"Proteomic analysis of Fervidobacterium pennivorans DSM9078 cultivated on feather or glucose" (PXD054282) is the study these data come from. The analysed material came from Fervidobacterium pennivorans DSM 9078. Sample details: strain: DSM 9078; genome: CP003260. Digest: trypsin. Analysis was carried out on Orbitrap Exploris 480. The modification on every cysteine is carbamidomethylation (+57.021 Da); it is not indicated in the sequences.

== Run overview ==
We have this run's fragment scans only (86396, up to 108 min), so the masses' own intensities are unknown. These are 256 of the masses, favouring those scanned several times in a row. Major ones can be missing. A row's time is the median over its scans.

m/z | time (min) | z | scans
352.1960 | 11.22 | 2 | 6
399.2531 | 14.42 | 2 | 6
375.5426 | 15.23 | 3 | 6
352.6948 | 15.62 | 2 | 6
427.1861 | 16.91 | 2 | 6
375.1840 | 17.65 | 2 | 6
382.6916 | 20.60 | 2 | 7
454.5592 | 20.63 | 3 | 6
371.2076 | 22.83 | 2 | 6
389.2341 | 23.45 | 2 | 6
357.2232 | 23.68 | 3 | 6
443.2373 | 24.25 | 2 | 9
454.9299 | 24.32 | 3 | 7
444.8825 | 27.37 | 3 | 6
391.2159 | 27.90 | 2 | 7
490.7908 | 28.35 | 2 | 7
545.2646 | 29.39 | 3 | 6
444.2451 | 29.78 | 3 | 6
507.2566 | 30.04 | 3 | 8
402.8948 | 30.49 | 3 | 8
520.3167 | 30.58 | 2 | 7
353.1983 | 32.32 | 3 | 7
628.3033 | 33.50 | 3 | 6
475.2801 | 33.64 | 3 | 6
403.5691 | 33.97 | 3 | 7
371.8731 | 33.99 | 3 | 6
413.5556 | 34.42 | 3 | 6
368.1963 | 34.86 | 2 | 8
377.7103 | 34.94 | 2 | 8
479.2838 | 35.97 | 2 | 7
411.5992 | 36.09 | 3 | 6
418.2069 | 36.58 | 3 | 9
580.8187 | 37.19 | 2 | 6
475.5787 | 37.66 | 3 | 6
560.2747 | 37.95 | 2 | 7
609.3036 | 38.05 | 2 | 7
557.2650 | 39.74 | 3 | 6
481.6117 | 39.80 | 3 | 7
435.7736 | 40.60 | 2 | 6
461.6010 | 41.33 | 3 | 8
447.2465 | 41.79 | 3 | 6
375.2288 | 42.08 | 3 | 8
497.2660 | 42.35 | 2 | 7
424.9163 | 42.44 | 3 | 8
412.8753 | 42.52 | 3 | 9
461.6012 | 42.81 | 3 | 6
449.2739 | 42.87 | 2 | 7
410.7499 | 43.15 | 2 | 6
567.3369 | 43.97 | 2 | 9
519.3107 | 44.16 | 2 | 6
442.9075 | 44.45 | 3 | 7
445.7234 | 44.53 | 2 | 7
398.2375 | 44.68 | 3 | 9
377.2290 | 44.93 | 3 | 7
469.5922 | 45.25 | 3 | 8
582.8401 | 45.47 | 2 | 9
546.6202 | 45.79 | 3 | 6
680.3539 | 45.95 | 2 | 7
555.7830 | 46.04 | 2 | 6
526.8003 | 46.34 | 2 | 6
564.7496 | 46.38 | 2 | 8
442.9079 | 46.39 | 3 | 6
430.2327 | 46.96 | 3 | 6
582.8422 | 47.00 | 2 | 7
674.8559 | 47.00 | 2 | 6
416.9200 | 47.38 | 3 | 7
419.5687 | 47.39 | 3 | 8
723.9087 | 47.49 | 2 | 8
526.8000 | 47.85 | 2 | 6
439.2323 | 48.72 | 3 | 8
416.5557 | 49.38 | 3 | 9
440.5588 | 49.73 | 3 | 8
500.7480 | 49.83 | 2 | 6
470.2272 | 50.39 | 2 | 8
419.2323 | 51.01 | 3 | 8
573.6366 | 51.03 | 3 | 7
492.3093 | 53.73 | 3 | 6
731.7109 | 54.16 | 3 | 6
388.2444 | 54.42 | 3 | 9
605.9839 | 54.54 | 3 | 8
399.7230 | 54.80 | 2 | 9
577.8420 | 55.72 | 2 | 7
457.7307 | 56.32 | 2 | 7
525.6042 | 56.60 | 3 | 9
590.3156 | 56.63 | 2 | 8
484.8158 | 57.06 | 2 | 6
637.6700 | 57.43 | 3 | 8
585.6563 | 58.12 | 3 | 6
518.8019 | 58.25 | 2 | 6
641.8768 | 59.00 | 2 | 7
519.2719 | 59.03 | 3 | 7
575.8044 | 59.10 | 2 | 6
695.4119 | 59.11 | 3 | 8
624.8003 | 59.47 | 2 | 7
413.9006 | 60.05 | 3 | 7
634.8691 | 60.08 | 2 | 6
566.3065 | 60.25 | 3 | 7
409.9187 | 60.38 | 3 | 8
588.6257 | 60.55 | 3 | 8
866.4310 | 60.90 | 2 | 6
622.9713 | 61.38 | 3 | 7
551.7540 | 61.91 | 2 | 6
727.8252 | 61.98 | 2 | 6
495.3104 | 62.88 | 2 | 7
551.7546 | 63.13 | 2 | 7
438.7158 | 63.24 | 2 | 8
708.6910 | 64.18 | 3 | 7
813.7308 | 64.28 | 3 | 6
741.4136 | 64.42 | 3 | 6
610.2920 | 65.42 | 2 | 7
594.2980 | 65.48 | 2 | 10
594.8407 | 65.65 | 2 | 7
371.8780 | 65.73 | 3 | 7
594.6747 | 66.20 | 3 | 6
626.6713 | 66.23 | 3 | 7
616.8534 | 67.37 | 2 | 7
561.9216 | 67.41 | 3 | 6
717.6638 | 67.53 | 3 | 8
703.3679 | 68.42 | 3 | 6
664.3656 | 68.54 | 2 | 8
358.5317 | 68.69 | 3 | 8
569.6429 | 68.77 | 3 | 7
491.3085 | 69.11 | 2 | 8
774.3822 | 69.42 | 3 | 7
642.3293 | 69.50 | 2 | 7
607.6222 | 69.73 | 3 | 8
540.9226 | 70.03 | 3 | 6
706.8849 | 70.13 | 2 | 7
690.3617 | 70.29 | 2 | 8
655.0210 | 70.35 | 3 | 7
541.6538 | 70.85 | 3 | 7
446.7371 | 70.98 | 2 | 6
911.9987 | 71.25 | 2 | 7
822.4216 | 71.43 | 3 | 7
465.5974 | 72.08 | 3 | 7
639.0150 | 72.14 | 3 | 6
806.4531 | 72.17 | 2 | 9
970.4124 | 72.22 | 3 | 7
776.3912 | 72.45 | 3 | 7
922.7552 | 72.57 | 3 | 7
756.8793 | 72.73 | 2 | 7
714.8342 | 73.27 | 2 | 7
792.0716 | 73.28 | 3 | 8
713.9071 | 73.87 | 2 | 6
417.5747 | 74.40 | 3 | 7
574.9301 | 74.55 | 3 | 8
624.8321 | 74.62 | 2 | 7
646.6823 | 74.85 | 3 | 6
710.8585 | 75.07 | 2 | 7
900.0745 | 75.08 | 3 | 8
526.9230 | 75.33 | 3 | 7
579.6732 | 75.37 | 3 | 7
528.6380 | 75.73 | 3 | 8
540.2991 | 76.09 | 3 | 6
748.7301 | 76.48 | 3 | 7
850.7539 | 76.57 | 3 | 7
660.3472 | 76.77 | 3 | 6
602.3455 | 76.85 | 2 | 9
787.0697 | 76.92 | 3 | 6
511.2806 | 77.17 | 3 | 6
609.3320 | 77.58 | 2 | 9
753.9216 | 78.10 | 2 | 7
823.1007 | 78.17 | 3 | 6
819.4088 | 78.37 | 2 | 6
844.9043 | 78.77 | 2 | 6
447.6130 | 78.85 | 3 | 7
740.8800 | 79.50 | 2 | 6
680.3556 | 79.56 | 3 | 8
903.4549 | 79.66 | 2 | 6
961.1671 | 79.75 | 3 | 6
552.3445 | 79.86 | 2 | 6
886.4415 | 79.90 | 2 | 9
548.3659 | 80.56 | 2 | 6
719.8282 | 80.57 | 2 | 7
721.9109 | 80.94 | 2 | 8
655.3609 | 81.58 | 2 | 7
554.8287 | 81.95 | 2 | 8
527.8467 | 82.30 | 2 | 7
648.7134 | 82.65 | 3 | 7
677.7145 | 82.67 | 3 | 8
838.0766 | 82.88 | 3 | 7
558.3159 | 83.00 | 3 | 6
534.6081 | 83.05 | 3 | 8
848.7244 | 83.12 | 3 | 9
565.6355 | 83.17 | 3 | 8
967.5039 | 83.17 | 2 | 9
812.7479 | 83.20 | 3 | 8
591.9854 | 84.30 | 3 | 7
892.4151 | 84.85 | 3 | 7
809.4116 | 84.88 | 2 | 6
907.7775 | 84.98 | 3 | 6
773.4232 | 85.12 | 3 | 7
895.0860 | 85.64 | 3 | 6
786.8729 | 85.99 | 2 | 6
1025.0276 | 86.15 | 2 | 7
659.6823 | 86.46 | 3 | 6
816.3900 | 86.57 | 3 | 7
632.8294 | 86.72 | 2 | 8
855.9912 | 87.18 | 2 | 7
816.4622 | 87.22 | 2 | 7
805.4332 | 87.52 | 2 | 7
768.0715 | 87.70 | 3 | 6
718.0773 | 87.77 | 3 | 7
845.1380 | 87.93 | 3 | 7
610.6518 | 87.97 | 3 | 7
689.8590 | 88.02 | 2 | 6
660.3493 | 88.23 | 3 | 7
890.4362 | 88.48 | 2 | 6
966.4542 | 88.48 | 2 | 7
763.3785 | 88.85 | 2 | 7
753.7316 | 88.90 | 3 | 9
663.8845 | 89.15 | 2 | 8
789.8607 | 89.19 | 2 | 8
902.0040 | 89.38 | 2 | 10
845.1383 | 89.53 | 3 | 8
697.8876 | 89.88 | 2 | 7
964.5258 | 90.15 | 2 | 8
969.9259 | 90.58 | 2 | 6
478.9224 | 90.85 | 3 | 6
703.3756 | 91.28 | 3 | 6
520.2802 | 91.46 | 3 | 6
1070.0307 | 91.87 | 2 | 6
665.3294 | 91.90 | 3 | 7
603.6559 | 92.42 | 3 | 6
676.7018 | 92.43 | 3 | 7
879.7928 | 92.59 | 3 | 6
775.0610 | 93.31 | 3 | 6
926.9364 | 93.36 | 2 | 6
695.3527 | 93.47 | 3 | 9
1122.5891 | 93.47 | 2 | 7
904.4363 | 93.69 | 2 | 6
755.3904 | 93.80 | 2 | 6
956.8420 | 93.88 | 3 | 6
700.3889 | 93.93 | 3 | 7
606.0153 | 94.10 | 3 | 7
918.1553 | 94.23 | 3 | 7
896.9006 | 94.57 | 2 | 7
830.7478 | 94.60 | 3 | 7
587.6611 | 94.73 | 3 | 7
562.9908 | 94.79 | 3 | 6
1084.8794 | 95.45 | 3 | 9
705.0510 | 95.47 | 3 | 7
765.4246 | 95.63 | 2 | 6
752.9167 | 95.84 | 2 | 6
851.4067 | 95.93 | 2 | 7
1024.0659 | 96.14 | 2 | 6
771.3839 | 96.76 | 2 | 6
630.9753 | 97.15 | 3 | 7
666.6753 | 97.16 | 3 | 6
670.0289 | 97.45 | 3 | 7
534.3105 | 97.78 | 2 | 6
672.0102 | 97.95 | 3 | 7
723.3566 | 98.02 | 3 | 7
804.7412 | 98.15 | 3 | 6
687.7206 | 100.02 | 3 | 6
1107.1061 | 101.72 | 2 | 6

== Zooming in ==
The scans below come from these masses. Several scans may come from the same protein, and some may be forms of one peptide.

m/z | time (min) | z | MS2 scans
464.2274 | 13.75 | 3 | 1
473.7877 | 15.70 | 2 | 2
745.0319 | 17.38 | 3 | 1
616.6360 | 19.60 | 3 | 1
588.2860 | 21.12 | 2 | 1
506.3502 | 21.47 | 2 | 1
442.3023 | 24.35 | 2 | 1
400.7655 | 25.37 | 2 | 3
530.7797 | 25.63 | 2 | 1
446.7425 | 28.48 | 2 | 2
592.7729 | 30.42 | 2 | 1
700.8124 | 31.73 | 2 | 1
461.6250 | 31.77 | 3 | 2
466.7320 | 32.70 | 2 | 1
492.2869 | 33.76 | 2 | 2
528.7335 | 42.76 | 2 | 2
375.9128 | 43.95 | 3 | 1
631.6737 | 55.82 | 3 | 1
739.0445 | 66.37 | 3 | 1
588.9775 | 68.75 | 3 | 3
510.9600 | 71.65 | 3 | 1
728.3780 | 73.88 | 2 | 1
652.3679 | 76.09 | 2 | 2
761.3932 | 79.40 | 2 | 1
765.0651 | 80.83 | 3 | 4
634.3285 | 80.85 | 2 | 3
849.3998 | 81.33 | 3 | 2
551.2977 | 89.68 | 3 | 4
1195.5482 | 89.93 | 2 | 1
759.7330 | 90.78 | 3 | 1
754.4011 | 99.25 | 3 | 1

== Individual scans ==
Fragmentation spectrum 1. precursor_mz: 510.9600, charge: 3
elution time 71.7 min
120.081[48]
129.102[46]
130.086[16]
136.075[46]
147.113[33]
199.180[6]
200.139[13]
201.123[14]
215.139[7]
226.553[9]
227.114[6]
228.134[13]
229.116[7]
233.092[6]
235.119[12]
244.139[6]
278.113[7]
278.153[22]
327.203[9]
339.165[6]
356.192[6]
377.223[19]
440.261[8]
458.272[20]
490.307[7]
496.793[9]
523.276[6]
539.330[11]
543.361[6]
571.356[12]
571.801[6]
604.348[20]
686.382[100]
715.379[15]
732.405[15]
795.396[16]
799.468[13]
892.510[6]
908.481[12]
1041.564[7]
Matches:
* SRITLDLQNIVMK 99%
Source protein: Chemotaxis protein CheA (Ferpe_0477, H9UAS3)
Peak assignments: 129.102 [y1-H2O], 130.086 [y1-NH3], 147.113 [y1], 200.139 [internal-NI-CO], 201.123 [internal-LD-CO], 215.139 [internal-IT], 227.114 [b2-NH3], 228.134 [internal-NI], 229.116 [internal-LD], 244.139 [b2], 278.153 [y2], 327.203 [internal-NIV], 356.192 [internal-LQN], 377.223 [y3], 440.261 [b4-H2O], 458.272 [b4], 490.307 [y4], 543.361 [a5], 571.356 [b5], 604.348 [y5], 686.382 [b6], 715.379 [y6-NH3], 732.405 [y6], 799.468 [b7], 1041.564 [b9]

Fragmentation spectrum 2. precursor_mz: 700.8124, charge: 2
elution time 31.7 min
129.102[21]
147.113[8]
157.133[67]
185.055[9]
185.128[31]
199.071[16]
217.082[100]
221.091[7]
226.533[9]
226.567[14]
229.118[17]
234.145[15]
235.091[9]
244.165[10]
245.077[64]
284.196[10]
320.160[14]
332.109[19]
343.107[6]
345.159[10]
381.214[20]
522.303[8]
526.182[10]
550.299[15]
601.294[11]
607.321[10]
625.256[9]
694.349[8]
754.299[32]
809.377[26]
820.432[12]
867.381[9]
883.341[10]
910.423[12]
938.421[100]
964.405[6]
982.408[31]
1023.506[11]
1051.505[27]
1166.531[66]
Matches:
* AIVEHGSDELDES 99%
Source protein: Chemotaxis protein CheA (Ferpe_0477, H9UAS3)
Peak assignments: 157.133 [a2], 185.128 [b2], 217.082 [y2-H2O], 229.118 [internal-VE], 235.091 [y2], 245.077 [internal-DE], 284.196 [b3], 332.109 [y3-H2O], 522.303 [a5], 550.299 [b5], 607.321 [b6], 694.349 [b7], 809.377 [b8], 910.423 [a9], 938.421 [b9], 1023.506 [a10], 1051.505 [b10], 1166.531 [b11]

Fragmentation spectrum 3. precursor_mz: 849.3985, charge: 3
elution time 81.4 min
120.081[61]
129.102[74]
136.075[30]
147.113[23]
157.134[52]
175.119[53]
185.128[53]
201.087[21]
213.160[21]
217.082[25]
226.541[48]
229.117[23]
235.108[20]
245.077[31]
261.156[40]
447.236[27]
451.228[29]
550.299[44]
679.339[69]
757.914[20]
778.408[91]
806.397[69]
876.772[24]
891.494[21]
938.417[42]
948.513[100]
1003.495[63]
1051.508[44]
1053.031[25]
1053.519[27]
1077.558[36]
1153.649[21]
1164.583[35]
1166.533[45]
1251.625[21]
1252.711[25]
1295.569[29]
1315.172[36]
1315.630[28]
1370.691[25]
Against scan 2, the neutral mass is about 1145.56 Da heavier. Shared peaks include scan 2's b2, b5, b9, b10 and b11.
Matches:
* AIVEHGSDELDESSEGLVEVFER 99%
Source protein: Chemotaxis protein CheA (Ferpe_0477, H9UAS3)
Peak assignments: 120.081 [imm. F], 157.134 [a2], 175.119 [y1], 185.128 [b2], 213.160 [internal-IV], 217.082 [internal-ES], 229.117 [internal-VE], 245.077 [internal-DE], 451.228 [y3], 550.299 [b5], 679.339 [y5], 778.408 [y6], 891.494 [y7], 938.417 [b9], 948.513 [y8], 1051.508 [b10], 1077.558 [y9], 1164.583 [y10], 1166.533 [b11], 1251.625 [y11], 1295.569 [b12]

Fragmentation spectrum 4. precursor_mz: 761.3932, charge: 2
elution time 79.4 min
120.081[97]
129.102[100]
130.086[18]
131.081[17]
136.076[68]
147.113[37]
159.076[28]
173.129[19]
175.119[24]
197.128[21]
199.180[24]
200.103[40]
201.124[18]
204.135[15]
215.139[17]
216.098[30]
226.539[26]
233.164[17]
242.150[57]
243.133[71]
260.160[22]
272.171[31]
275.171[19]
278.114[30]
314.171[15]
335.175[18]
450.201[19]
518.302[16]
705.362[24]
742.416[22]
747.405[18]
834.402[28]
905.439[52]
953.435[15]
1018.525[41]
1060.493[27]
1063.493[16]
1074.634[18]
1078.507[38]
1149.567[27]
Matches:
* YNIKEVDESLAQL 90%
Source protein: Chemotaxis protein CheA (Ferpe_0477, H9UAS3)
Peak assignments: 136.076 [imm. Y], 242.150 [y2-H2O], 243.133 [y2-NH3], 260.160 [y2], 278.114 [b2], 314.171 [y3-NH3], 747.405 [b6], 1060.493 [b9-H2O], 1078.507 [b9]

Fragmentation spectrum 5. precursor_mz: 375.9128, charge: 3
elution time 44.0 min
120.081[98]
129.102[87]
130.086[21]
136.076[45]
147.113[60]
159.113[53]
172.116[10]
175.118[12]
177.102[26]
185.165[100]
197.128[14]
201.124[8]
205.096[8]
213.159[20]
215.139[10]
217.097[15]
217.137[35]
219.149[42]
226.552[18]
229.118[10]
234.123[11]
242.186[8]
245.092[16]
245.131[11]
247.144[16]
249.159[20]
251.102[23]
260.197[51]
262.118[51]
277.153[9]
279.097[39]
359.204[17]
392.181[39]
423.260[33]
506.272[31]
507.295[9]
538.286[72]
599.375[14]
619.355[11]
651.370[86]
Matches:
* SVIVKPLKIE 60%
* none of these 40%
Source protein: Chemotaxis protein CheA (Ferpe_0477, H9UAS3), if the peptide is right
Peak assignments: 159.113 [a2], 599.375 [y5]

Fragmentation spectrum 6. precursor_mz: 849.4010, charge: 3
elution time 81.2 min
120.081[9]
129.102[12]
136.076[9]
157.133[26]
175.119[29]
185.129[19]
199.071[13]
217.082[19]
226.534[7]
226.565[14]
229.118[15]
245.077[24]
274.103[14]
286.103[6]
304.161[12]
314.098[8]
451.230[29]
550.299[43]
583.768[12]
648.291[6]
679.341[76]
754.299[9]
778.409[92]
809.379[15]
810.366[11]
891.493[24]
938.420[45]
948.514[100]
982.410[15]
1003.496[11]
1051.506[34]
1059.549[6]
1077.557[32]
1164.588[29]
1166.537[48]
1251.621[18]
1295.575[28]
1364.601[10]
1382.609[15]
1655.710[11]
The same precursor as scan 3 and at about the same time. The peaks in common include scan 3's y3, y5, y6, y7, y8, y9, y10 and y11.
Matches:
* AIVEHGSDELDESSEGLVEVFER 99%
Source protein: Chemotaxis protein CheA (Ferpe_0477, H9UAS3)
Peak assignments: 120.081 [imm. F], 157.133 [a2], 175.119 [y1], 185.129 [b2], 199.071 [internal-ES-H2O], 217.082 [internal-ES], 229.118 [internal-VE], 245.077 [internal-DE], 274.103 [internal-SEG], 304.161 [y2], 451.230 [y3], 550.299 [b5], 583.768 [b11++], 648.291 [b12++], 679.341 [y5], 778.409 [y6], 809.379 [b8], 891.493 [y7], 938.420 [b9], 948.514 [y8], 1051.506 [b10], 1059.549 [y9-H2O], 1077.557 [y9], 1164.588 [y10], 1166.537 [b11], 1251.621 [y11], 1295.575 [b12], 1364.601 [b13-H2O], 1382.609 [b13], 1655.710 [b16]

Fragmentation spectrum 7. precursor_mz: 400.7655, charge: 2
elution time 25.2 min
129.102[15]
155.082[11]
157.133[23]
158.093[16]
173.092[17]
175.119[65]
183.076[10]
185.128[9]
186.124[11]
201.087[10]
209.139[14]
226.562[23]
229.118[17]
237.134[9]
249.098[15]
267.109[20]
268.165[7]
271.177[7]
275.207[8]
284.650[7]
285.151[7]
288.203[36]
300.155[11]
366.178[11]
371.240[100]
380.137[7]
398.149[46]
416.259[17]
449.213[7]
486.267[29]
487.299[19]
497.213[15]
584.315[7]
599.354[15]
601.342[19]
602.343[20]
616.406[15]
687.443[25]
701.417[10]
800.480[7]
Matches:
* IADILKK 90%
Source protein: Chemotaxis protein CheA (Ferpe_0477, H9UAS3)
Peak assignments: 129.102 [y1-H2O], 157.133 [a2], 185.128 [b2], 275.207 [y2], 300.155 [b3], 616.406 [y5], 687.443 [y6]
Further peaks fit a co-eluting peptide: MEHVVNAQLR [z=3] - 175.119 [y1], 288.203 [y2], 398.149 [b3], 416.259 [y3], 487.299 [y4], 601.342 [y5]

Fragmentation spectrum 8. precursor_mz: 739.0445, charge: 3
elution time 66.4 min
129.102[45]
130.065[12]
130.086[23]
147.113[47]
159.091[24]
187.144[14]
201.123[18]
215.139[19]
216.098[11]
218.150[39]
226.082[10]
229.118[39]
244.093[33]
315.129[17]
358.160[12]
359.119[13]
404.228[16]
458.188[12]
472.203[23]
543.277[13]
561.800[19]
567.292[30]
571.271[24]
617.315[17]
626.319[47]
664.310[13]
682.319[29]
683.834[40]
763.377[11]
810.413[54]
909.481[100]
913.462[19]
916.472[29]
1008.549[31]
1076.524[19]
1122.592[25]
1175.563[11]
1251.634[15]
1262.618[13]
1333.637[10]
Matches:
* NEALLELEKNTSDVEQINR 40%
* none of these 60%
Source protein: Chemotaxis protein CheA (Ferpe_0477, H9UAS3), if the peptide is right
Peak assignments: 216.098 [a2], 226.082 [b2-H2O], 244.093 [b2], 315.129 [b3], 1175.563 [y10]

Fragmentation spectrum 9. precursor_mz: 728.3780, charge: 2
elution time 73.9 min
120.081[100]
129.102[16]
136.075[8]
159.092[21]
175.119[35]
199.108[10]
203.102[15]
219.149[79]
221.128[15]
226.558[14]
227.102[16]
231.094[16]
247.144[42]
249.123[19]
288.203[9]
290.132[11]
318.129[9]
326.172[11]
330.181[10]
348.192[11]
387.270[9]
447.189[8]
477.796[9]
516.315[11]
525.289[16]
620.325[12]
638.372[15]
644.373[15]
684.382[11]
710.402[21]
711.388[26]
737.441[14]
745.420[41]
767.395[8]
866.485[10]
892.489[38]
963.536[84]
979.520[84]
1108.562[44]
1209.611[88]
Matches:
* VFTESFTQEVLR 99%
Source protein: Chemotaxis protein CheA (Ferpe_0477, H9UAS3)
Peak assignments: 120.081 [imm. F], 175.119 [y1], 219.149 [a2], 221.128 [internal-FT-CO], 247.144 [b2], 249.123 [internal-FT], 288.203 [y2], 318.129 [internal-TES], 330.181 [b3-H2O], 348.192 [b3], 387.270 [y3], 516.315 [y4], 644.373 [y5], 745.420 [y6], 892.489 [y7], 979.520 [y8], 1108.562 [y9], 1209.611 [y10]

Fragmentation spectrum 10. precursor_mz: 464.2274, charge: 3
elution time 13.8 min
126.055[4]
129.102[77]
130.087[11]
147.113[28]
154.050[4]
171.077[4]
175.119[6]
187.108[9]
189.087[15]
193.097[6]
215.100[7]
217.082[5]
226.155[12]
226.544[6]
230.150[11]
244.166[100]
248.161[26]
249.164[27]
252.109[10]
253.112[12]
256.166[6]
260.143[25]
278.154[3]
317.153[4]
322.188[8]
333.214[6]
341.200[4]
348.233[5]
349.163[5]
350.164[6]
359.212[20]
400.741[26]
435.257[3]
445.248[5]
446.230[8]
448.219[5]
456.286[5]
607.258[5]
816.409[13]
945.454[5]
Matches:
* SETKEPEEQSVK 90%
Source protein: Chemotaxis protein CheA (Ferpe_0477, H9UAS3)
Peak assignments: 129.102 [y1-H2O], 130.087 [y1-NH3], 147.113 [y1], 189.087 [a2], 215.100 [b4-NH3++], 217.082 [b2], 333.214 [y3], 816.409 [y7], 945.454 [y8]

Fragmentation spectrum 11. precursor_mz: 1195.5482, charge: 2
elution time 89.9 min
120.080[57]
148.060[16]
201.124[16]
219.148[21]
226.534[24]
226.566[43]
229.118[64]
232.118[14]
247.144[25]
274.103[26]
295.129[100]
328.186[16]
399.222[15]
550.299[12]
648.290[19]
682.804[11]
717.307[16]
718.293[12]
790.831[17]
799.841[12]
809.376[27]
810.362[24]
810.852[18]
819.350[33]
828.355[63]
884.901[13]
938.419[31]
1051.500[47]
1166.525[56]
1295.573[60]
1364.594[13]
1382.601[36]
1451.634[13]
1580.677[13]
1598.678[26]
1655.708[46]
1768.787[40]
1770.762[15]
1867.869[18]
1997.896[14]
Relative to scan 3, this peptide measures about 156.09 Da lighter. The peaks in common include that scan's b5, b9, b10, b11 and b12. Moved by the same mass: scan 3's y3 to 295.129 (y2 here).
Matches:
* AIVEHGSDELDESSEGLVEVFE 99%
Source protein: Chemotaxis protein CheA (Ferpe_0477, H9UAS3)
Peak assignments: 120.080 [imm. F], 148.060 [y1], 201.124 [internal-VE-CO], 219.148 [internal-VF-CO], 229.118 [internal-VE], 247.144 [internal-VF], 274.103 [internal-SEG], 295.129 [y2], 328.186 [internal-VEV], 399.222 [internal-EGLV], 550.299 [b5], 648.290 [b12++], 682.804 [b13-H2O++], 790.831 [b15-H2O++], 799.841 [b15++], 809.376 [b8], 819.350 [b16-H2O++], 828.355 [b16++], 884.901 [b17++], 938.419 [b9], 1051.500 [b10], 1166.525 [b11], 1295.573 [b12], 1364.594 [b13-H2O], 1382.601 [b13], 1451.634 [b14-H2O], 1580.677 [b15-H2O], 1598.678 [b15], 1655.708 [b16], 1768.787 [b17], 1867.869 [b18]

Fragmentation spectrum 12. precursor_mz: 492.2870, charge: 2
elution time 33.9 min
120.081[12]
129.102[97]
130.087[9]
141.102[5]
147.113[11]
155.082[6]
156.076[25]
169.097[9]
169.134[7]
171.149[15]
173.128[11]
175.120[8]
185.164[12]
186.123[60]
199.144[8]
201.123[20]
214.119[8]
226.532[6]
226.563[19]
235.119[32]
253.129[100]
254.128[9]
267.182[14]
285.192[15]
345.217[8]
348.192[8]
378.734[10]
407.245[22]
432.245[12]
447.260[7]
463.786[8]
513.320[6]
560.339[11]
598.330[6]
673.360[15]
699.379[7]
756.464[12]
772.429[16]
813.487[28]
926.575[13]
Matches:
* KGVPAYHIV 35%
* none of these 65%
Source protein: Chemotaxis protein CheA (Ferpe_0477, H9UAS3), if the peptide is right
Peak assignments: 169.097 [b2-NH3], 186.123 [b2], 267.182 [b3-H2O], 285.192 [b3], 598.330 [b6-H2O], 699.379 [y6]

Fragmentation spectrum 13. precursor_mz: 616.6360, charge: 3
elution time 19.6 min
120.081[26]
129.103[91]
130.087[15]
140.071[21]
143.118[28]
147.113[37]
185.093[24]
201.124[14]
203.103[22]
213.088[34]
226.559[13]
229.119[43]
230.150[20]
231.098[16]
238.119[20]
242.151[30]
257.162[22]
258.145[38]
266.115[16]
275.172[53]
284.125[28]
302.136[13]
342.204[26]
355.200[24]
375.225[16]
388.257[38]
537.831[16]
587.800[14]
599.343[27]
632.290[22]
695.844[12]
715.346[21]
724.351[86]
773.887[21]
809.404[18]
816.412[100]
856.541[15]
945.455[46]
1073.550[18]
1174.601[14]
Against scan 10, this peptide measures about 457.23 Da heavier. Shared peaks include scan 10's y1, y7 and y8.
Matches:
* ETAVGSETKEPEEQSVK 99%
Source protein: Chemotaxis protein CheA (Ferpe_0477, H9UAS3)
Peak assignments: 129.103 [y1-H2O], 130.087 [y1-NH3], 147.113 [y1], 203.103 [a2], 213.088 [b2-H2O], 230.150 [internal-TK], 231.098 [b2], 258.145 [internal-KE], 284.125 [b3-H2O], 302.136 [b3], 355.200 [internal-KEP], 587.800 [y10++], 695.844 [y12++], 715.346 [y13-H2O++], 724.351 [y13++], 773.887 [y14++], 809.404 [y15++], 816.412 [y7], 945.455 [y8], 1073.550 [y9], 1174.601 [y10]

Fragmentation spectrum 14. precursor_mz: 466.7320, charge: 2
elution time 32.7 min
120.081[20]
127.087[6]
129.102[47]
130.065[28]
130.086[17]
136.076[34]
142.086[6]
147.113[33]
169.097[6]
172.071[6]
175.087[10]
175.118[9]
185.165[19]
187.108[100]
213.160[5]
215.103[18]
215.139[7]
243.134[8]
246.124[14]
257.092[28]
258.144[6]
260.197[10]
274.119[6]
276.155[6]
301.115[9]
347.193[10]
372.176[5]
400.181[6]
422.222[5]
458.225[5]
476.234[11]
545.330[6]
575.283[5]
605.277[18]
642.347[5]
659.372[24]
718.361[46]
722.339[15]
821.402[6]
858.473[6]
Matches:
* DVLEEAEK 99%
Source protein: Chemotaxis protein CheA (Ferpe_0477, H9UAS3)
Peak assignments: 129.102 [y1-H2O], 130.086 [y1-NH3], 147.113 [y1], 185.165 [internal-VL-CO], 187.108 [a2], 213.160 [internal-VL], 215.103 [b2], 215.139 [internal-LE-CO], 243.134 [internal-LE], 258.144 [y2-H2O], 276.155 [y2], 347.193 [y3], 372.176 [internal-LEE], 458.225 [y4-H2O], 476.234 [y4], 605.277 [y5], 718.361 [y6]

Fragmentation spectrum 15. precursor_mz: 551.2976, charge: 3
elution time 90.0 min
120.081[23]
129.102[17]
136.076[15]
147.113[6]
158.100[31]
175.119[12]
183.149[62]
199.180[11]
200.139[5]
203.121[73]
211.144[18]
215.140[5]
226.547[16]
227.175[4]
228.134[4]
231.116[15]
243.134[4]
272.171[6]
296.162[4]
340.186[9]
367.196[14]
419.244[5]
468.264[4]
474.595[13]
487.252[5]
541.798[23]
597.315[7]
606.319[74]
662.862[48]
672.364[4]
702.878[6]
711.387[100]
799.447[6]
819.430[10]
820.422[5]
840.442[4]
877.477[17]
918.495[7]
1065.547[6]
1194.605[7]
Matches:
* MVPIEFVFNRFPR 99%
Source protein: Chemotaxis protein CheA (Ferpe_0477, H9UAS3)
Peak assignments: 120.081 [imm. F], 175.119 [y1], 183.149 [internal-PI-CO], 203.121 [a2], 211.144 [internal-PI], 215.140 [internal-IE-CO], 231.116 [b2], 243.134 [internal-IE], 272.171 [y2], 340.186 [internal-PIE], 419.244 [y3], 468.264 [y7++], 474.595 [y11+++], 487.252 [internal-PIEF], 541.798 [y8++], 597.315 [y9-H2O++], 606.319 [y9++], 662.862 [y10++], 672.364 [y5-NH3], 702.878 [y11-NH3++], 711.387 [y11++], 819.430 [y6-NH3], 918.495 [y7-NH3], 1194.605 [y9-NH3]

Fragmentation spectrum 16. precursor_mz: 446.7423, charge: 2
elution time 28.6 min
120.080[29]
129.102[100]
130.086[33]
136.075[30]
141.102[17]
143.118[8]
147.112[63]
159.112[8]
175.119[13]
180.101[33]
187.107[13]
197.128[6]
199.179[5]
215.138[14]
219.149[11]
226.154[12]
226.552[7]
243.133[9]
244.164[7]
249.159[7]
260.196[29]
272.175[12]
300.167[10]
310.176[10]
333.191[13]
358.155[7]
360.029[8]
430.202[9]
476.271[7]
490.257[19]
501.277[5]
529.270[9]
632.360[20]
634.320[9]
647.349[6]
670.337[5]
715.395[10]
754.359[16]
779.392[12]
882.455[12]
Matches:
* IM[+15.9949]GVSEIK 99%
Source protein: Chemotaxis protein CheA (Ferpe_0477, H9UAS3)
Peak assignments: 129.102 [y1-H2O], 130.086 [y1-NH3], 147.112 [y1], 197.128 [b2-CH4SO], 260.196 [y2], 476.271 [y4], 632.360 [y6], 715.395 [y7-CH4SO], 779.392 [y7]

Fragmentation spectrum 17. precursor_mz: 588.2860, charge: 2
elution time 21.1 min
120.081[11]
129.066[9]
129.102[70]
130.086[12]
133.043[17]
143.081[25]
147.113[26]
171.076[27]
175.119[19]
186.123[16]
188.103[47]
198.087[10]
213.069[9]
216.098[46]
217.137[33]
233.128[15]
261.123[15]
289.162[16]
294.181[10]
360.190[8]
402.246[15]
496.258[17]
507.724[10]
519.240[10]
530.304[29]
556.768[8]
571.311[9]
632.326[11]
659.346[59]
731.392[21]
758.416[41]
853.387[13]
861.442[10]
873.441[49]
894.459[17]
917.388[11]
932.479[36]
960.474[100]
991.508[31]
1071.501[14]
Matches:
* NTSDVEQINR 99%
Source protein: Chemotaxis protein CheA (Ferpe_0477, H9UAS3)
Peak assignments: 175.119 [y1], 188.103 [a2], 198.087 [b2-H2O], 216.098 [b2], 289.162 [y2], 402.246 [y3], 530.304 [y4], 659.346 [y5], 758.416 [y6], 873.441 [y7], 960.474 [y8]
Further peaks fit a co-eluting peptide: GKPYVIDQEK [z=2] - 147.113 [y1], 186.123 [b2], 519.240 [y4], 632.326 [y5], 731.392 [y6], 894.459 [y7], 991.508 [y8]

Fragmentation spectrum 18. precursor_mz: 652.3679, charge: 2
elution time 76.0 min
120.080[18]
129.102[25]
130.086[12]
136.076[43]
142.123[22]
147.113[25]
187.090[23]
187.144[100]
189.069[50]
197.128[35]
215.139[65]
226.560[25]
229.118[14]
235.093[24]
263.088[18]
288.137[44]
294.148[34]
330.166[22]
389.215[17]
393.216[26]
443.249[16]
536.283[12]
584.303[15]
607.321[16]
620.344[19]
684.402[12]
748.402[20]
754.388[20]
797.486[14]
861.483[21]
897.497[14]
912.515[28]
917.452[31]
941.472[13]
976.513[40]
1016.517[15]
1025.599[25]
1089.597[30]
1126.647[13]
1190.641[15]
Matches:
* ITLDLQNIVM[+15.9949]K 99%
Source protein: Chemotaxis protein CheA (Ferpe_0477, H9UAS3)
Peak assignments: 129.102 [y1-H2O], 130.086 [y1-NH3], 147.113 [y1], 187.144 [a2], 197.128 [b2-H2O], 215.139 [b2], 229.118 [internal-LD], 294.148 [y2], 330.166 [internal-TLD], 393.216 [y3], 443.249 [b4], 620.344 [y5], 684.402 [y6-CH4SO], 748.402 [y6], 797.486 [y7-CH4SO], 861.483 [y7], 912.515 [y8-CH4SO], 976.513 [y8], 1025.599 [y9-CH4SO], 1089.597 [y9], 1126.647 [y10-CH4SO], 1190.641 [y10]
Further peaks fit a co-eluting peptide: MGVVYFAFNQK [z=2] - 189.069 [b2], 288.137 [b3], 389.215 [y3], 536.283 [y4], 607.321 [y5], 754.388 [y6], 917.452 [y7], 1016.517 [y8]

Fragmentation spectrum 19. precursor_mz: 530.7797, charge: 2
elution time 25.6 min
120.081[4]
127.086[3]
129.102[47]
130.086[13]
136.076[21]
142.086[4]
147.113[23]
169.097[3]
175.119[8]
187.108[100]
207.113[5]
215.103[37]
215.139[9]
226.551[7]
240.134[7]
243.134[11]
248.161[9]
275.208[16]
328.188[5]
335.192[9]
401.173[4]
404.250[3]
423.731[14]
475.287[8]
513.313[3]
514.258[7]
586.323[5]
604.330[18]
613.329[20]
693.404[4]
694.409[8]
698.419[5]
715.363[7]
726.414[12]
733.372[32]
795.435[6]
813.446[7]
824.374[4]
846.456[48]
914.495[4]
Relative to scan 14, this peptide measures about 128.10 Da heavier. Shared peaks include that scan's b2 and y1. Moved by the same mass: scan 14's y2 to 404.250 (y3 here), y3 to 475.287 (y4 here), y4 to 604.330 (y5 here), y5 to 733.372 (y6 here), y6 to 846.456 (y7 here).
Matches:
* DVLEEAEKK 99%
Source protein: Chemotaxis protein CheA (Ferpe_0477, H9UAS3)
Peak assignments: 129.102 [y1-H2O], 130.086 [y1-NH3], 147.113 [y1], 187.108 [a2], 215.103 [b2], 215.139 [internal-LE-CO], 243.134 [internal-LE], 275.208 [y2], 328.188 [b3], 404.250 [y3], 423.731 [y7++], 475.287 [y4], 586.323 [y5-H2O], 604.330 [y5], 715.363 [y6-H2O], 733.372 [y6], 846.456 [y7]
Further peaks fit a co-eluting peptide: REDLVISTK [z=2] - 248.161 [y2], 335.192 [y3], 514.258 [b4], 613.329 [b5], 726.414 [b6], 813.446 [b7], 914.495 [b8]

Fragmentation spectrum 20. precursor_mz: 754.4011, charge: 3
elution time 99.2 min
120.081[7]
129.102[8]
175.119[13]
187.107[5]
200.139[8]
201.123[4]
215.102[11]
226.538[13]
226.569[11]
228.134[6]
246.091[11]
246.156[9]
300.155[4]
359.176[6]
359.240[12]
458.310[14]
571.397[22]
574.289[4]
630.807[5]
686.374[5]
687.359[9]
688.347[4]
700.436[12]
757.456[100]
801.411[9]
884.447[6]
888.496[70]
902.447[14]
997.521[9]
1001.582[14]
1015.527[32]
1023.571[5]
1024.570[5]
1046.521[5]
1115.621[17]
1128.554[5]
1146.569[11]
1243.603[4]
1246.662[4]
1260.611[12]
Matches:
* VDTEKLDTLMNLMGELVIAR 99%
Source protein: Chemotaxis protein CheA (Ferpe_0477, H9UAS3)
Peak assignments: 175.119 [y1], 187.107 [a2], 200.139 [internal-NL-CO], 215.102 [b2], 228.134 [internal-NL], 246.091 [internal-MN], 246.156 [y2], 300.155 [internal-GEL], 359.176 [internal-LMN], 359.240 [y3], 458.310 [y4], 571.397 [y5], 630.807 [b11++], 686.374 [b6], 687.359 [b12++], 700.436 [y6], 757.456 [y7], 801.411 [b7], 884.447 [b8-H2O], 888.496 [y8], 902.447 [b8], 997.521 [b9-H2O], 1001.582 [y9], 1015.527 [b9], 1115.621 [y10], 1128.554 [b10-H2O], 1146.569 [b10], 1243.603 [b11-NH3], 1246.662 [y11], 1260.611 [b11]

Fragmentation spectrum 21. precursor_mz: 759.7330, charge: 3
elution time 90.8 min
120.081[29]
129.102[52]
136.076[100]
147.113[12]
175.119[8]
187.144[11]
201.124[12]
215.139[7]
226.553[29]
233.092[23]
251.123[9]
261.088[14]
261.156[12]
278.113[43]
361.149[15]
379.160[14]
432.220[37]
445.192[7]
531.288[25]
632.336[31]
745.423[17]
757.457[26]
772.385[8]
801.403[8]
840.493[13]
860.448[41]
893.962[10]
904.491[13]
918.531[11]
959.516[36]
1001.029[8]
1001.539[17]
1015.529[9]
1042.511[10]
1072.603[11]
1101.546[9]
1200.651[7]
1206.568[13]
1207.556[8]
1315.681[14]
Against scan 20, this peptide measures about 16.00 Da heavier. Recurring here: that scan's b7, b9, y1 and y7. Moved by the same mass: scan 20's y8 to 904.491.
Matches:
* VDTEKLDTLMNLM[+15.9949]GELVIAR 90%
Source protein: Chemotaxis protein CheA (Ferpe_0477, H9UAS3)
Peak assignments: 175.119 [y1], 445.192 [b4], 757.457 [y7], 801.403 [b7], 840.493 [y8-CH4SO], 904.491 [y8], 1015.529 [b9]

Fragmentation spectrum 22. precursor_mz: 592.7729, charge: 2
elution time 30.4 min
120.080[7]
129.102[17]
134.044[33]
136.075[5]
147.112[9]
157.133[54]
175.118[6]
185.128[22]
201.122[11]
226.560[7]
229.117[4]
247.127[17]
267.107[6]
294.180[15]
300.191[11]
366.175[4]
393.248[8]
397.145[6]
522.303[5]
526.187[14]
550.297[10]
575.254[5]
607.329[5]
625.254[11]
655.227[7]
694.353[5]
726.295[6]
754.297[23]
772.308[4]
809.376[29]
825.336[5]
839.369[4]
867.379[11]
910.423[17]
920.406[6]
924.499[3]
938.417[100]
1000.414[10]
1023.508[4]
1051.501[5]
Against scan 2, the neutral mass is about 216.08 Da lighter. The peaks in common include scan 2's b2, b5, b7, b8, b9 and b10.
Matches:
* AIVEHGSDELD 99%
Source protein: Chemotaxis protein CheA (Ferpe_0477, H9UAS3)
Peak assignments: 134.044 [y1], 157.133 [a2], 185.128 [b2], 229.117 [y2-H2O], 247.127 [y2], 267.107 [internal-EH], 366.175 [internal-VEH], 397.145 [internal-HGSD], 522.303 [a5], 550.297 [b5], 694.353 [b7], 754.297 [y7-H2O], 772.308 [y7], 809.376 [b8], 910.423 [a9], 920.406 [b9-H2O], 938.417 [b9], 1000.414 [y9], 1023.508 [a10], 1051.501 [b10]

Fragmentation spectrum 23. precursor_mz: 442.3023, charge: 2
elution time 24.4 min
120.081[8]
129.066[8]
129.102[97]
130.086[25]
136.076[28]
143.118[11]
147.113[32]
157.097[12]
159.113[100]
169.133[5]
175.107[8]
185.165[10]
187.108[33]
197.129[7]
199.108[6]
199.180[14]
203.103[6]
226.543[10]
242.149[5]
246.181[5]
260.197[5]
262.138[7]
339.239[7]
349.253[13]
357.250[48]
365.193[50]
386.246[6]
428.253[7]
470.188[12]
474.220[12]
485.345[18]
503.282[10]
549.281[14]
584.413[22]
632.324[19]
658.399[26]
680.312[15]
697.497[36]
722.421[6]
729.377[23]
Matches:
* SVIVKPLK 99%
Source protein: Chemotaxis protein CheA (Ferpe_0477, H9UAS3)
Peak assignments: 129.102 [y1-H2O], 130.086 [y1-NH3], 147.113 [y1], 159.113 [a2], 187.108 [b2], 260.197 [y2], 339.239 [y3-H2O], 349.253 [y6++], 357.250 [y3], 485.345 [y4], 584.413 [y5], 697.497 [y6]

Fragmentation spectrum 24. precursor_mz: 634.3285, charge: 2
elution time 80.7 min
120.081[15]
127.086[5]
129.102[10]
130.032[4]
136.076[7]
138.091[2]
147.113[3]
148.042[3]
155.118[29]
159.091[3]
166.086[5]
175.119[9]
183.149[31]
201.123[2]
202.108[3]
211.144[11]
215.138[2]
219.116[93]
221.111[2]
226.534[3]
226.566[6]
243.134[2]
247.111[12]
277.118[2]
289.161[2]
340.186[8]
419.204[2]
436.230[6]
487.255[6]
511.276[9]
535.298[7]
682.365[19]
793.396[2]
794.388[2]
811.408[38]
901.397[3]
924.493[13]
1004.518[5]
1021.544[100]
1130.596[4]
Matches:
* M[+15.9949]VPIEFVFNR 99%
Source protein: Chemotaxis protein CheA (Ferpe_0477, H9UAS3)
Peak assignments: 120.081 [imm. F], 175.119 [y1], 183.149 [internal-PI-CO], 211.144 [internal-PI], 215.138 [internal-IE-CO], 219.116 [a2], 243.134 [internal-IE], 247.111 [b2], 277.118 [internal-EF], 289.161 [y2], 340.186 [internal-PIE], 419.204 [y3-NH3], 436.230 [y3], 487.255 [internal-PIEF], 511.276 [y8++], 535.298 [y4], 682.365 [y5], 793.396 [y6-H2O], 794.388 [y6-NH3], 811.408 [y6], 924.493 [y7], 1004.518 [y8-NH3], 1021.544 [y8]

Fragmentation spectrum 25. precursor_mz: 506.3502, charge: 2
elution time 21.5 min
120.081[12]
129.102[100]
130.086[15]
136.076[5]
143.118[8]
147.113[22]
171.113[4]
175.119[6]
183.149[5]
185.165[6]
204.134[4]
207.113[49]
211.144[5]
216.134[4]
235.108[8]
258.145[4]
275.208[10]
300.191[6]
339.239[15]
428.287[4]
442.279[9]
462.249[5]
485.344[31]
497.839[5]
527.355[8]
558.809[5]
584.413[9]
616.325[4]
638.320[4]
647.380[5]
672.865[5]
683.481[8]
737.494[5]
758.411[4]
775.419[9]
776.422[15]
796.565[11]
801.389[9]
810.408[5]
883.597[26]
Relative to scan 23, the neutral mass is about 128.10 Da heavier. Shared peaks include that scan's y1, y4 and y5.
Matches:
* KSVIVKPLK 98%
Source protein: Chemotaxis protein CheA (Ferpe_0477, H9UAS3)
Peak assignments: 129.102 [y1-H2O], 130.086 [y1-NH3], 147.113 [y1], 216.134 [b2], 300.191 [internal-SVI], 339.239 [y3-H2O], 428.287 [b4], 485.344 [y4], 497.839 [parent-NH3++], 527.355 [b5], 584.413 [y5], 796.565 [y7], 883.597 [y8]

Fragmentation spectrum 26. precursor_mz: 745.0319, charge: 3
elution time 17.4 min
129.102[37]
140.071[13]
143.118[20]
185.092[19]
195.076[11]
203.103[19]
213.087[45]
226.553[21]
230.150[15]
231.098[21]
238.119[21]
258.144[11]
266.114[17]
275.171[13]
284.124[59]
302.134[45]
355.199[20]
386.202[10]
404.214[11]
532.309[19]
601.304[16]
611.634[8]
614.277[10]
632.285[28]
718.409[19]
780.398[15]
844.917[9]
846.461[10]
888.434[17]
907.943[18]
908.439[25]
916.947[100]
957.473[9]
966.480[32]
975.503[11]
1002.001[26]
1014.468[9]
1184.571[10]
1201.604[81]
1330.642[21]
Compared with scan 13, the neutral mass is about 385.19 Da heavier. Recurring here: scan 13's b2 and b3. Moved by the same mass, divided by the ion's charge: that scan's y1 to 532.309 (y4 here), y7 to 1201.604 (y10 here), y8 to 1330.642 (y11 here), y10++ to 780.398 (y13++ here), y12++ to 888.434 (y15++ here).
Matches:
* ETAVGSETKEPEEQSVKEQK 99%
Source protein: Chemotaxis protein CheA (Ferpe_0477, H9UAS3)
Peak assignments: 129.102 [y1-H2O], 203.103 [a2], 213.087 [b2-H2O], 230.150 [internal-TK], 231.098 [b2], 258.144 [y2-NH3], 275.171 [y2], 284.124 [b3-H2O], 302.134 [b3], 355.199 [internal-KEP], 386.202 [y3-H2O], 404.214 [y3], 532.309 [y4], 601.304 [y10++], 718.409 [y6], 780.398 [y13++], 844.917 [y14++], 846.461 [y7], 888.434 [y15++], 907.943 [y16-H2O++], 908.439 [y16-NH3++], 916.947 [y16++], 957.473 [y17-H2O++], 966.480 [y17++], 975.503 [y8], 1002.001 [y18++], 1014.468 [b10-H2O], 1184.571 [y10-NH3], 1201.604 [y10], 1330.642 [y11]

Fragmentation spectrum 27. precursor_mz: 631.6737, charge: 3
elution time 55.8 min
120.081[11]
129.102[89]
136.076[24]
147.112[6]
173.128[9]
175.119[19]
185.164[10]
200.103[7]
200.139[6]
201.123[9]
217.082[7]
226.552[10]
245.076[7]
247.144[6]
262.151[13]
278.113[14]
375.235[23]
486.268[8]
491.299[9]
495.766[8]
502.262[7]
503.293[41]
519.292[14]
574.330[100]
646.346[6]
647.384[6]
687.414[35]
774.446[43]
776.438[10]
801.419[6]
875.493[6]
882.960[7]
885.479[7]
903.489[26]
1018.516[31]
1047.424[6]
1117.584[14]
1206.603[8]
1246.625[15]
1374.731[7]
Matches:
* KYNIKEVDESLAQLSR 99%
Source protein: Chemotaxis protein CheA (Ferpe_0477, H9UAS3)
Peak assignments: 136.076 [imm. Y], 173.128 [internal-SL-CO], 175.119 [y1], 200.103 [internal-AQ], 201.123 [internal-SL], 217.082 [internal-ES], 245.076 [internal-DE], 262.151 [y2], 278.113 [internal-YN], 375.235 [y3], 486.268 [y4-NH3], 491.299 [a4], 495.766 [b8++], 502.262 [b4-NH3], 503.293 [y4], 519.292 [b4], 574.330 [y5], 647.384 [b5], 687.414 [y6], 774.446 [y7], 875.493 [b7], 882.960 [y15++], 885.479 [y8-H2O], 903.489 [y8], 1018.516 [y9], 1117.584 [y10], 1206.603 [b10], 1246.625 [y11], 1374.731 [y12]

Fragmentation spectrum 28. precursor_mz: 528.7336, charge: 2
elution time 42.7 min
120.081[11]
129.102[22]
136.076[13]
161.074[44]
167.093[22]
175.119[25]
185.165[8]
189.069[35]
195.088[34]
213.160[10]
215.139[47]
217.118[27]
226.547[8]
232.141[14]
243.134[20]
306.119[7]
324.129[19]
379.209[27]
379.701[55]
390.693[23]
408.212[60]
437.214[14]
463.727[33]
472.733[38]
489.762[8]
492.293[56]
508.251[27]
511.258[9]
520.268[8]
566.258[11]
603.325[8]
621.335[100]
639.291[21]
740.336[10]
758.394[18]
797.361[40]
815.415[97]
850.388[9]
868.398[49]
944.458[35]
Matches:
* GMAGTMGFER 99%
Source protein: Chemotaxis protein CheA (Ferpe_0477, H9UAS3)
Peak assignments: 120.081 [imm. F], 161.074 [a2], 175.119 [y1], 189.069 [b2], 508.251 [y4], 639.291 [y5], 740.336 [y6], 797.361 [y7], 850.388 [y8-H2O], 868.398 [y8]

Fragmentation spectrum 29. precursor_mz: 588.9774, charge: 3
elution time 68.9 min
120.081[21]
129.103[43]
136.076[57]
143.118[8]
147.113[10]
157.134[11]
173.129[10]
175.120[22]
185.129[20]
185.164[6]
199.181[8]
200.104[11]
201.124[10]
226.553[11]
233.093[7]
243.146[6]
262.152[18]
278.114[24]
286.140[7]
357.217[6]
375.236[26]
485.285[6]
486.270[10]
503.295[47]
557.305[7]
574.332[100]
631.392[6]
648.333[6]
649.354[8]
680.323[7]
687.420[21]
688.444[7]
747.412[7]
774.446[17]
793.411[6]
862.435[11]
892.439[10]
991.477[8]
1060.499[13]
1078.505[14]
Relative to scan 27, this peptide measures about 128.09 Da lighter. Shared peaks include scan 27's y1, y2, y3, y4, y5, y6 and y7. Moved by the same mass: that scan's b7 to 747.412 (b6 here), b10 to 1078.505 (b9 here).
Matches:
* YNIKEVDESLAQLSR 99%
Source protein: Chemotaxis protein CheA (Ferpe_0477, H9UAS3)
Peak assignments: 136.076 [imm. Y], 157.134 [internal-LA-CO], 173.129 [internal-SL-CO], 175.120 [y1], 185.129 [internal-LA], 200.104 [internal-AQ], 201.124 [internal-SL], 243.146 [y4-H2O++], 262.152 [y2], 278.114 [b2], 357.217 [internal-KEV], 375.236 [y3], 485.285 [y4-H2O], 486.270 [y4-NH3], 503.295 [y4], 557.305 [y5-NH3], 574.332 [y5], 648.333 [b5], 687.420 [y6], 747.412 [b6], 774.446 [y7], 862.435 [b7], 991.477 [b8], 1060.499 [b9-H2O], 1078.505 [b9]

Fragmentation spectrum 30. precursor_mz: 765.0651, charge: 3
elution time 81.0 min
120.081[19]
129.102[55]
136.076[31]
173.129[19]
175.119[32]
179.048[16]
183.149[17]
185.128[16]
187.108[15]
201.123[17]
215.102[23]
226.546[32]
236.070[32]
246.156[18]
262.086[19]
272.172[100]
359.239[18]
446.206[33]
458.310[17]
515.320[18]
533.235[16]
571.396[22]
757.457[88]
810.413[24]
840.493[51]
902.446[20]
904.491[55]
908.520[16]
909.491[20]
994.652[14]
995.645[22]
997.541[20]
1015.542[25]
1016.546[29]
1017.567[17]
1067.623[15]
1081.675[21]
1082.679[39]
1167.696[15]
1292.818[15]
Against scan 21, this peptide measures about 16.00 Da heavier. The peaks in common include that scan's y1, y7 and y8.
Matches:
* VDTEKLDTLM[+15.9949]NLM[+15.9949]GELVIAR 99%
Source protein: Chemotaxis protein CheA (Ferpe_0477, H9UAS3)
Peak assignments: 175.119 [y1], 187.108 [a2], 215.102 [b2], 246.156 [y2], 359.239 [y3], 458.310 [y4], 571.396 [y5], 757.457 [y7], 840.493 [y8-CH4SO], 902.446 [b8], 904.491 [y8], 1017.567 [y9], 1067.623 [y10-CH4SO]

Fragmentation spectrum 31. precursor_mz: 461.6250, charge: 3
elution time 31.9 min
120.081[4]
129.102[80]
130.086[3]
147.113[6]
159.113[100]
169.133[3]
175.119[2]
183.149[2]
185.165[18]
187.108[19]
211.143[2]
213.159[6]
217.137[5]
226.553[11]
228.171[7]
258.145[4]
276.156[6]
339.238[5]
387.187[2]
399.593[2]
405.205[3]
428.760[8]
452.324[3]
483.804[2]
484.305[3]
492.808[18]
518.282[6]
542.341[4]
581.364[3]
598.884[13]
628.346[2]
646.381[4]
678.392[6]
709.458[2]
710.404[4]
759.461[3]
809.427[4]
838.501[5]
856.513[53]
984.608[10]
Against scan 23, the neutral mass is about 499.26 Da heavier. Recurring here: that scan's b2 and y1. Moved by the same mass, divided by the ion's charge: scan 23's y2 to 759.461 (y6 here), y3 to 856.513 (y7 here), y4 to 984.608 (y8 here), y6++ to 598.884 (y10++ here).
Matches:
* SVIVKPLKIEEK 99%
Source protein: Chemotaxis protein CheA (Ferpe_0477, H9UAS3)
Peak assignments: 129.102 [y1-H2O], 130.086 [y1-NH3], 147.113 [y1], 159.113 [a2], 183.149 [internal-PL-CO], 185.165 [internal-VI-CO], 187.108 [b2], 211.143 [internal-PL], 213.159 [internal-VI], 228.171 [internal-VK], 258.145 [y2-H2O], 276.156 [y2], 339.238 [internal-KPL], 387.187 [y3-H2O], 399.593 [y10+++], 428.760 [y7++], 452.324 [internal-PLKI], 483.804 [y8-H2O++], 492.808 [y8++], 518.282 [y4], 542.341 [y9++], 581.364 [internal-PLKIE], 598.884 [y10++], 646.381 [y5], 710.404 [internal-PLKIEE], 759.461 [y6], 838.501 [y7-H2O], 856.513 [y7], 984.608 [y8]

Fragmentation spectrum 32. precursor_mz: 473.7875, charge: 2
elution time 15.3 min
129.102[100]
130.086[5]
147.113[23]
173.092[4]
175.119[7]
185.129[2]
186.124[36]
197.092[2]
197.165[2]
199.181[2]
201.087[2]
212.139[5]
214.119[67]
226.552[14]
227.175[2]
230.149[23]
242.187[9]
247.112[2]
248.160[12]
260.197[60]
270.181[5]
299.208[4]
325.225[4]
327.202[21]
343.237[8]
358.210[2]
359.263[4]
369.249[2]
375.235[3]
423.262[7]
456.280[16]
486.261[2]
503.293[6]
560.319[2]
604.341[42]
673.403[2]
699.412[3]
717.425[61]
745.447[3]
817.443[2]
Matches:
* TKITQTVR 99%
Source protein: Chemotaxis protein CheA (Ferpe_0477, H9UAS3)
Peak assignments: 175.119 [y1], 212.139 [b2-H2O], 230.149 [b2], 325.225 [b3-H2O], 343.237 [b3], 358.210 [y3-NH3], 375.235 [y3], 423.262 [y7++], 486.261 [y4-NH3], 503.293 [y4], 604.341 [y5], 699.412 [y6-H2O], 717.425 [y6]

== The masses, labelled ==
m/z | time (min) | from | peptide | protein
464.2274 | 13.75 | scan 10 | SETKEPEEQSVK | Chemotaxis protein CheA (H9UAS3)
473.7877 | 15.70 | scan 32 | TKITQTVR | Chemotaxis protein CheA (H9UAS3)
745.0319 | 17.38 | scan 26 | ETAVGSETKEPEEQSVKEQK | Chemotaxis protein CheA (H9UAS3)
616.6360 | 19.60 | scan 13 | ETAVGSETKEPEEQSVK | Chemotaxis protein CheA (H9UAS3)
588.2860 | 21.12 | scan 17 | NTSDVEQINR | Chemotaxis protein CheA (H9UAS3)
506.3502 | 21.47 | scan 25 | KSVIVKPLK | Chemotaxis protein CheA (H9UAS3)
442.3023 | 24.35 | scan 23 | SVIVKPLK | Chemotaxis protein CheA (H9UAS3)
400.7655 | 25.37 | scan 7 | IADILKK | Chemotaxis protein CheA (H9UAS3)
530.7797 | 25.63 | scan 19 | DVLEEAEKK | Chemotaxis protein CheA (H9UAS3)
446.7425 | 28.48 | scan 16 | IM[+15.9949]GVSEIK | Chemotaxis protein CheA (H9UAS3)
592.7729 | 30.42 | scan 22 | AIVEHGSDELD | Chemotaxis protein CheA (H9UAS3)
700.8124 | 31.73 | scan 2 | AIVEHGSDELDES | Chemotaxis protein CheA (H9UAS3)
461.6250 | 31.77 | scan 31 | SVIVKPLKIEEK | Chemotaxis protein CheA (H9UAS3)
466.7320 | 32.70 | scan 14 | DVLEEAEK | Chemotaxis protein CheA (H9UAS3)
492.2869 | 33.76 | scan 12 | KGVPAYHIV (only a guess) | Chemotaxis protein CheA (H9UAS3), if the peptide is right
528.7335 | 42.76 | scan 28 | GMAGTMGFER | Chemotaxis protein CheA (H9UAS3)
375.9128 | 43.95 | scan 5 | SVIVKPLKIE (uncertain) | Chemotaxis protein CheA (H9UAS3), if the peptide is right
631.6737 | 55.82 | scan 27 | KYNIKEVDESLAQLSR | Chemotaxis protein CheA (H9UAS3)
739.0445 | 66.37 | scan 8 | NEALLELEKNTSDVEQINR (only a guess) | Chemotaxis protein CheA (H9UAS3), if the peptide is right
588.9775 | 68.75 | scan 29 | YNIKEVDESLAQLSR | Chemotaxis protein CheA (H9UAS3)
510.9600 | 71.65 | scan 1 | SRITLDLQNIVMK | Chemotaxis protein CheA (H9UAS3)
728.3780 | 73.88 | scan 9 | VFTESFTQEVLR | Chemotaxis protein CheA (H9UAS3)
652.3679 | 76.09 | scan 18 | ITLDLQNIVM[+15.9949]K | Chemotaxis protein CheA (H9UAS3)
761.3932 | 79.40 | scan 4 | YNIKEVDESLAQL | Chemotaxis protein CheA (H9UAS3)
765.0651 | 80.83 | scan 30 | VDTEKLDTLM[+15.9949]NLM[+15.9949]GELVIAR | Chemotaxis protein CheA (H9UAS3)
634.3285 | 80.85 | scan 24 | M[+15.9949]VPIEFVFNR | Chemotaxis protein CheA (H9UAS3)
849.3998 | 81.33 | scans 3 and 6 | AIVEHGSDELDESSEGLVEVFER | Chemotaxis protein CheA (H9UAS3)
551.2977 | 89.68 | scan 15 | MVPIEFVFNRFPR | Chemotaxis protein CheA (H9UAS3)
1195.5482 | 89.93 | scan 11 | AIVEHGSDELDESSEGLVEVFE | Chemotaxis protein CheA (H9UAS3)
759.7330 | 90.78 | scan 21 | VDTEKLDTLMNLM[+15.9949]GELVIAR | Chemotaxis protein CheA (H9UAS3)
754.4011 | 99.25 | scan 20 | VDTEKLDTLMNLMGELVIAR | Chemotaxis protein CheA (H9UAS3)

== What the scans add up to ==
- Scans 1, 2, 3, 4, 6, 7, 9, 10, 11, 13, 14, 15, 16, 17, 18, 19, 20, 21, 22, 23, 24, 25, 26, 27, 28, 29, 30, 31 and 32: 26 peptides of Chemotaxis protein CheA (Ferpe_0477, H9UAS3). These scans cover residues 32-41, 51-60, 103-125, 162-182, 254-273, 276-295, 297-324, 327-359 and 362-374 of its 681 residues. Scans 5, 8 and 12 may belong here too.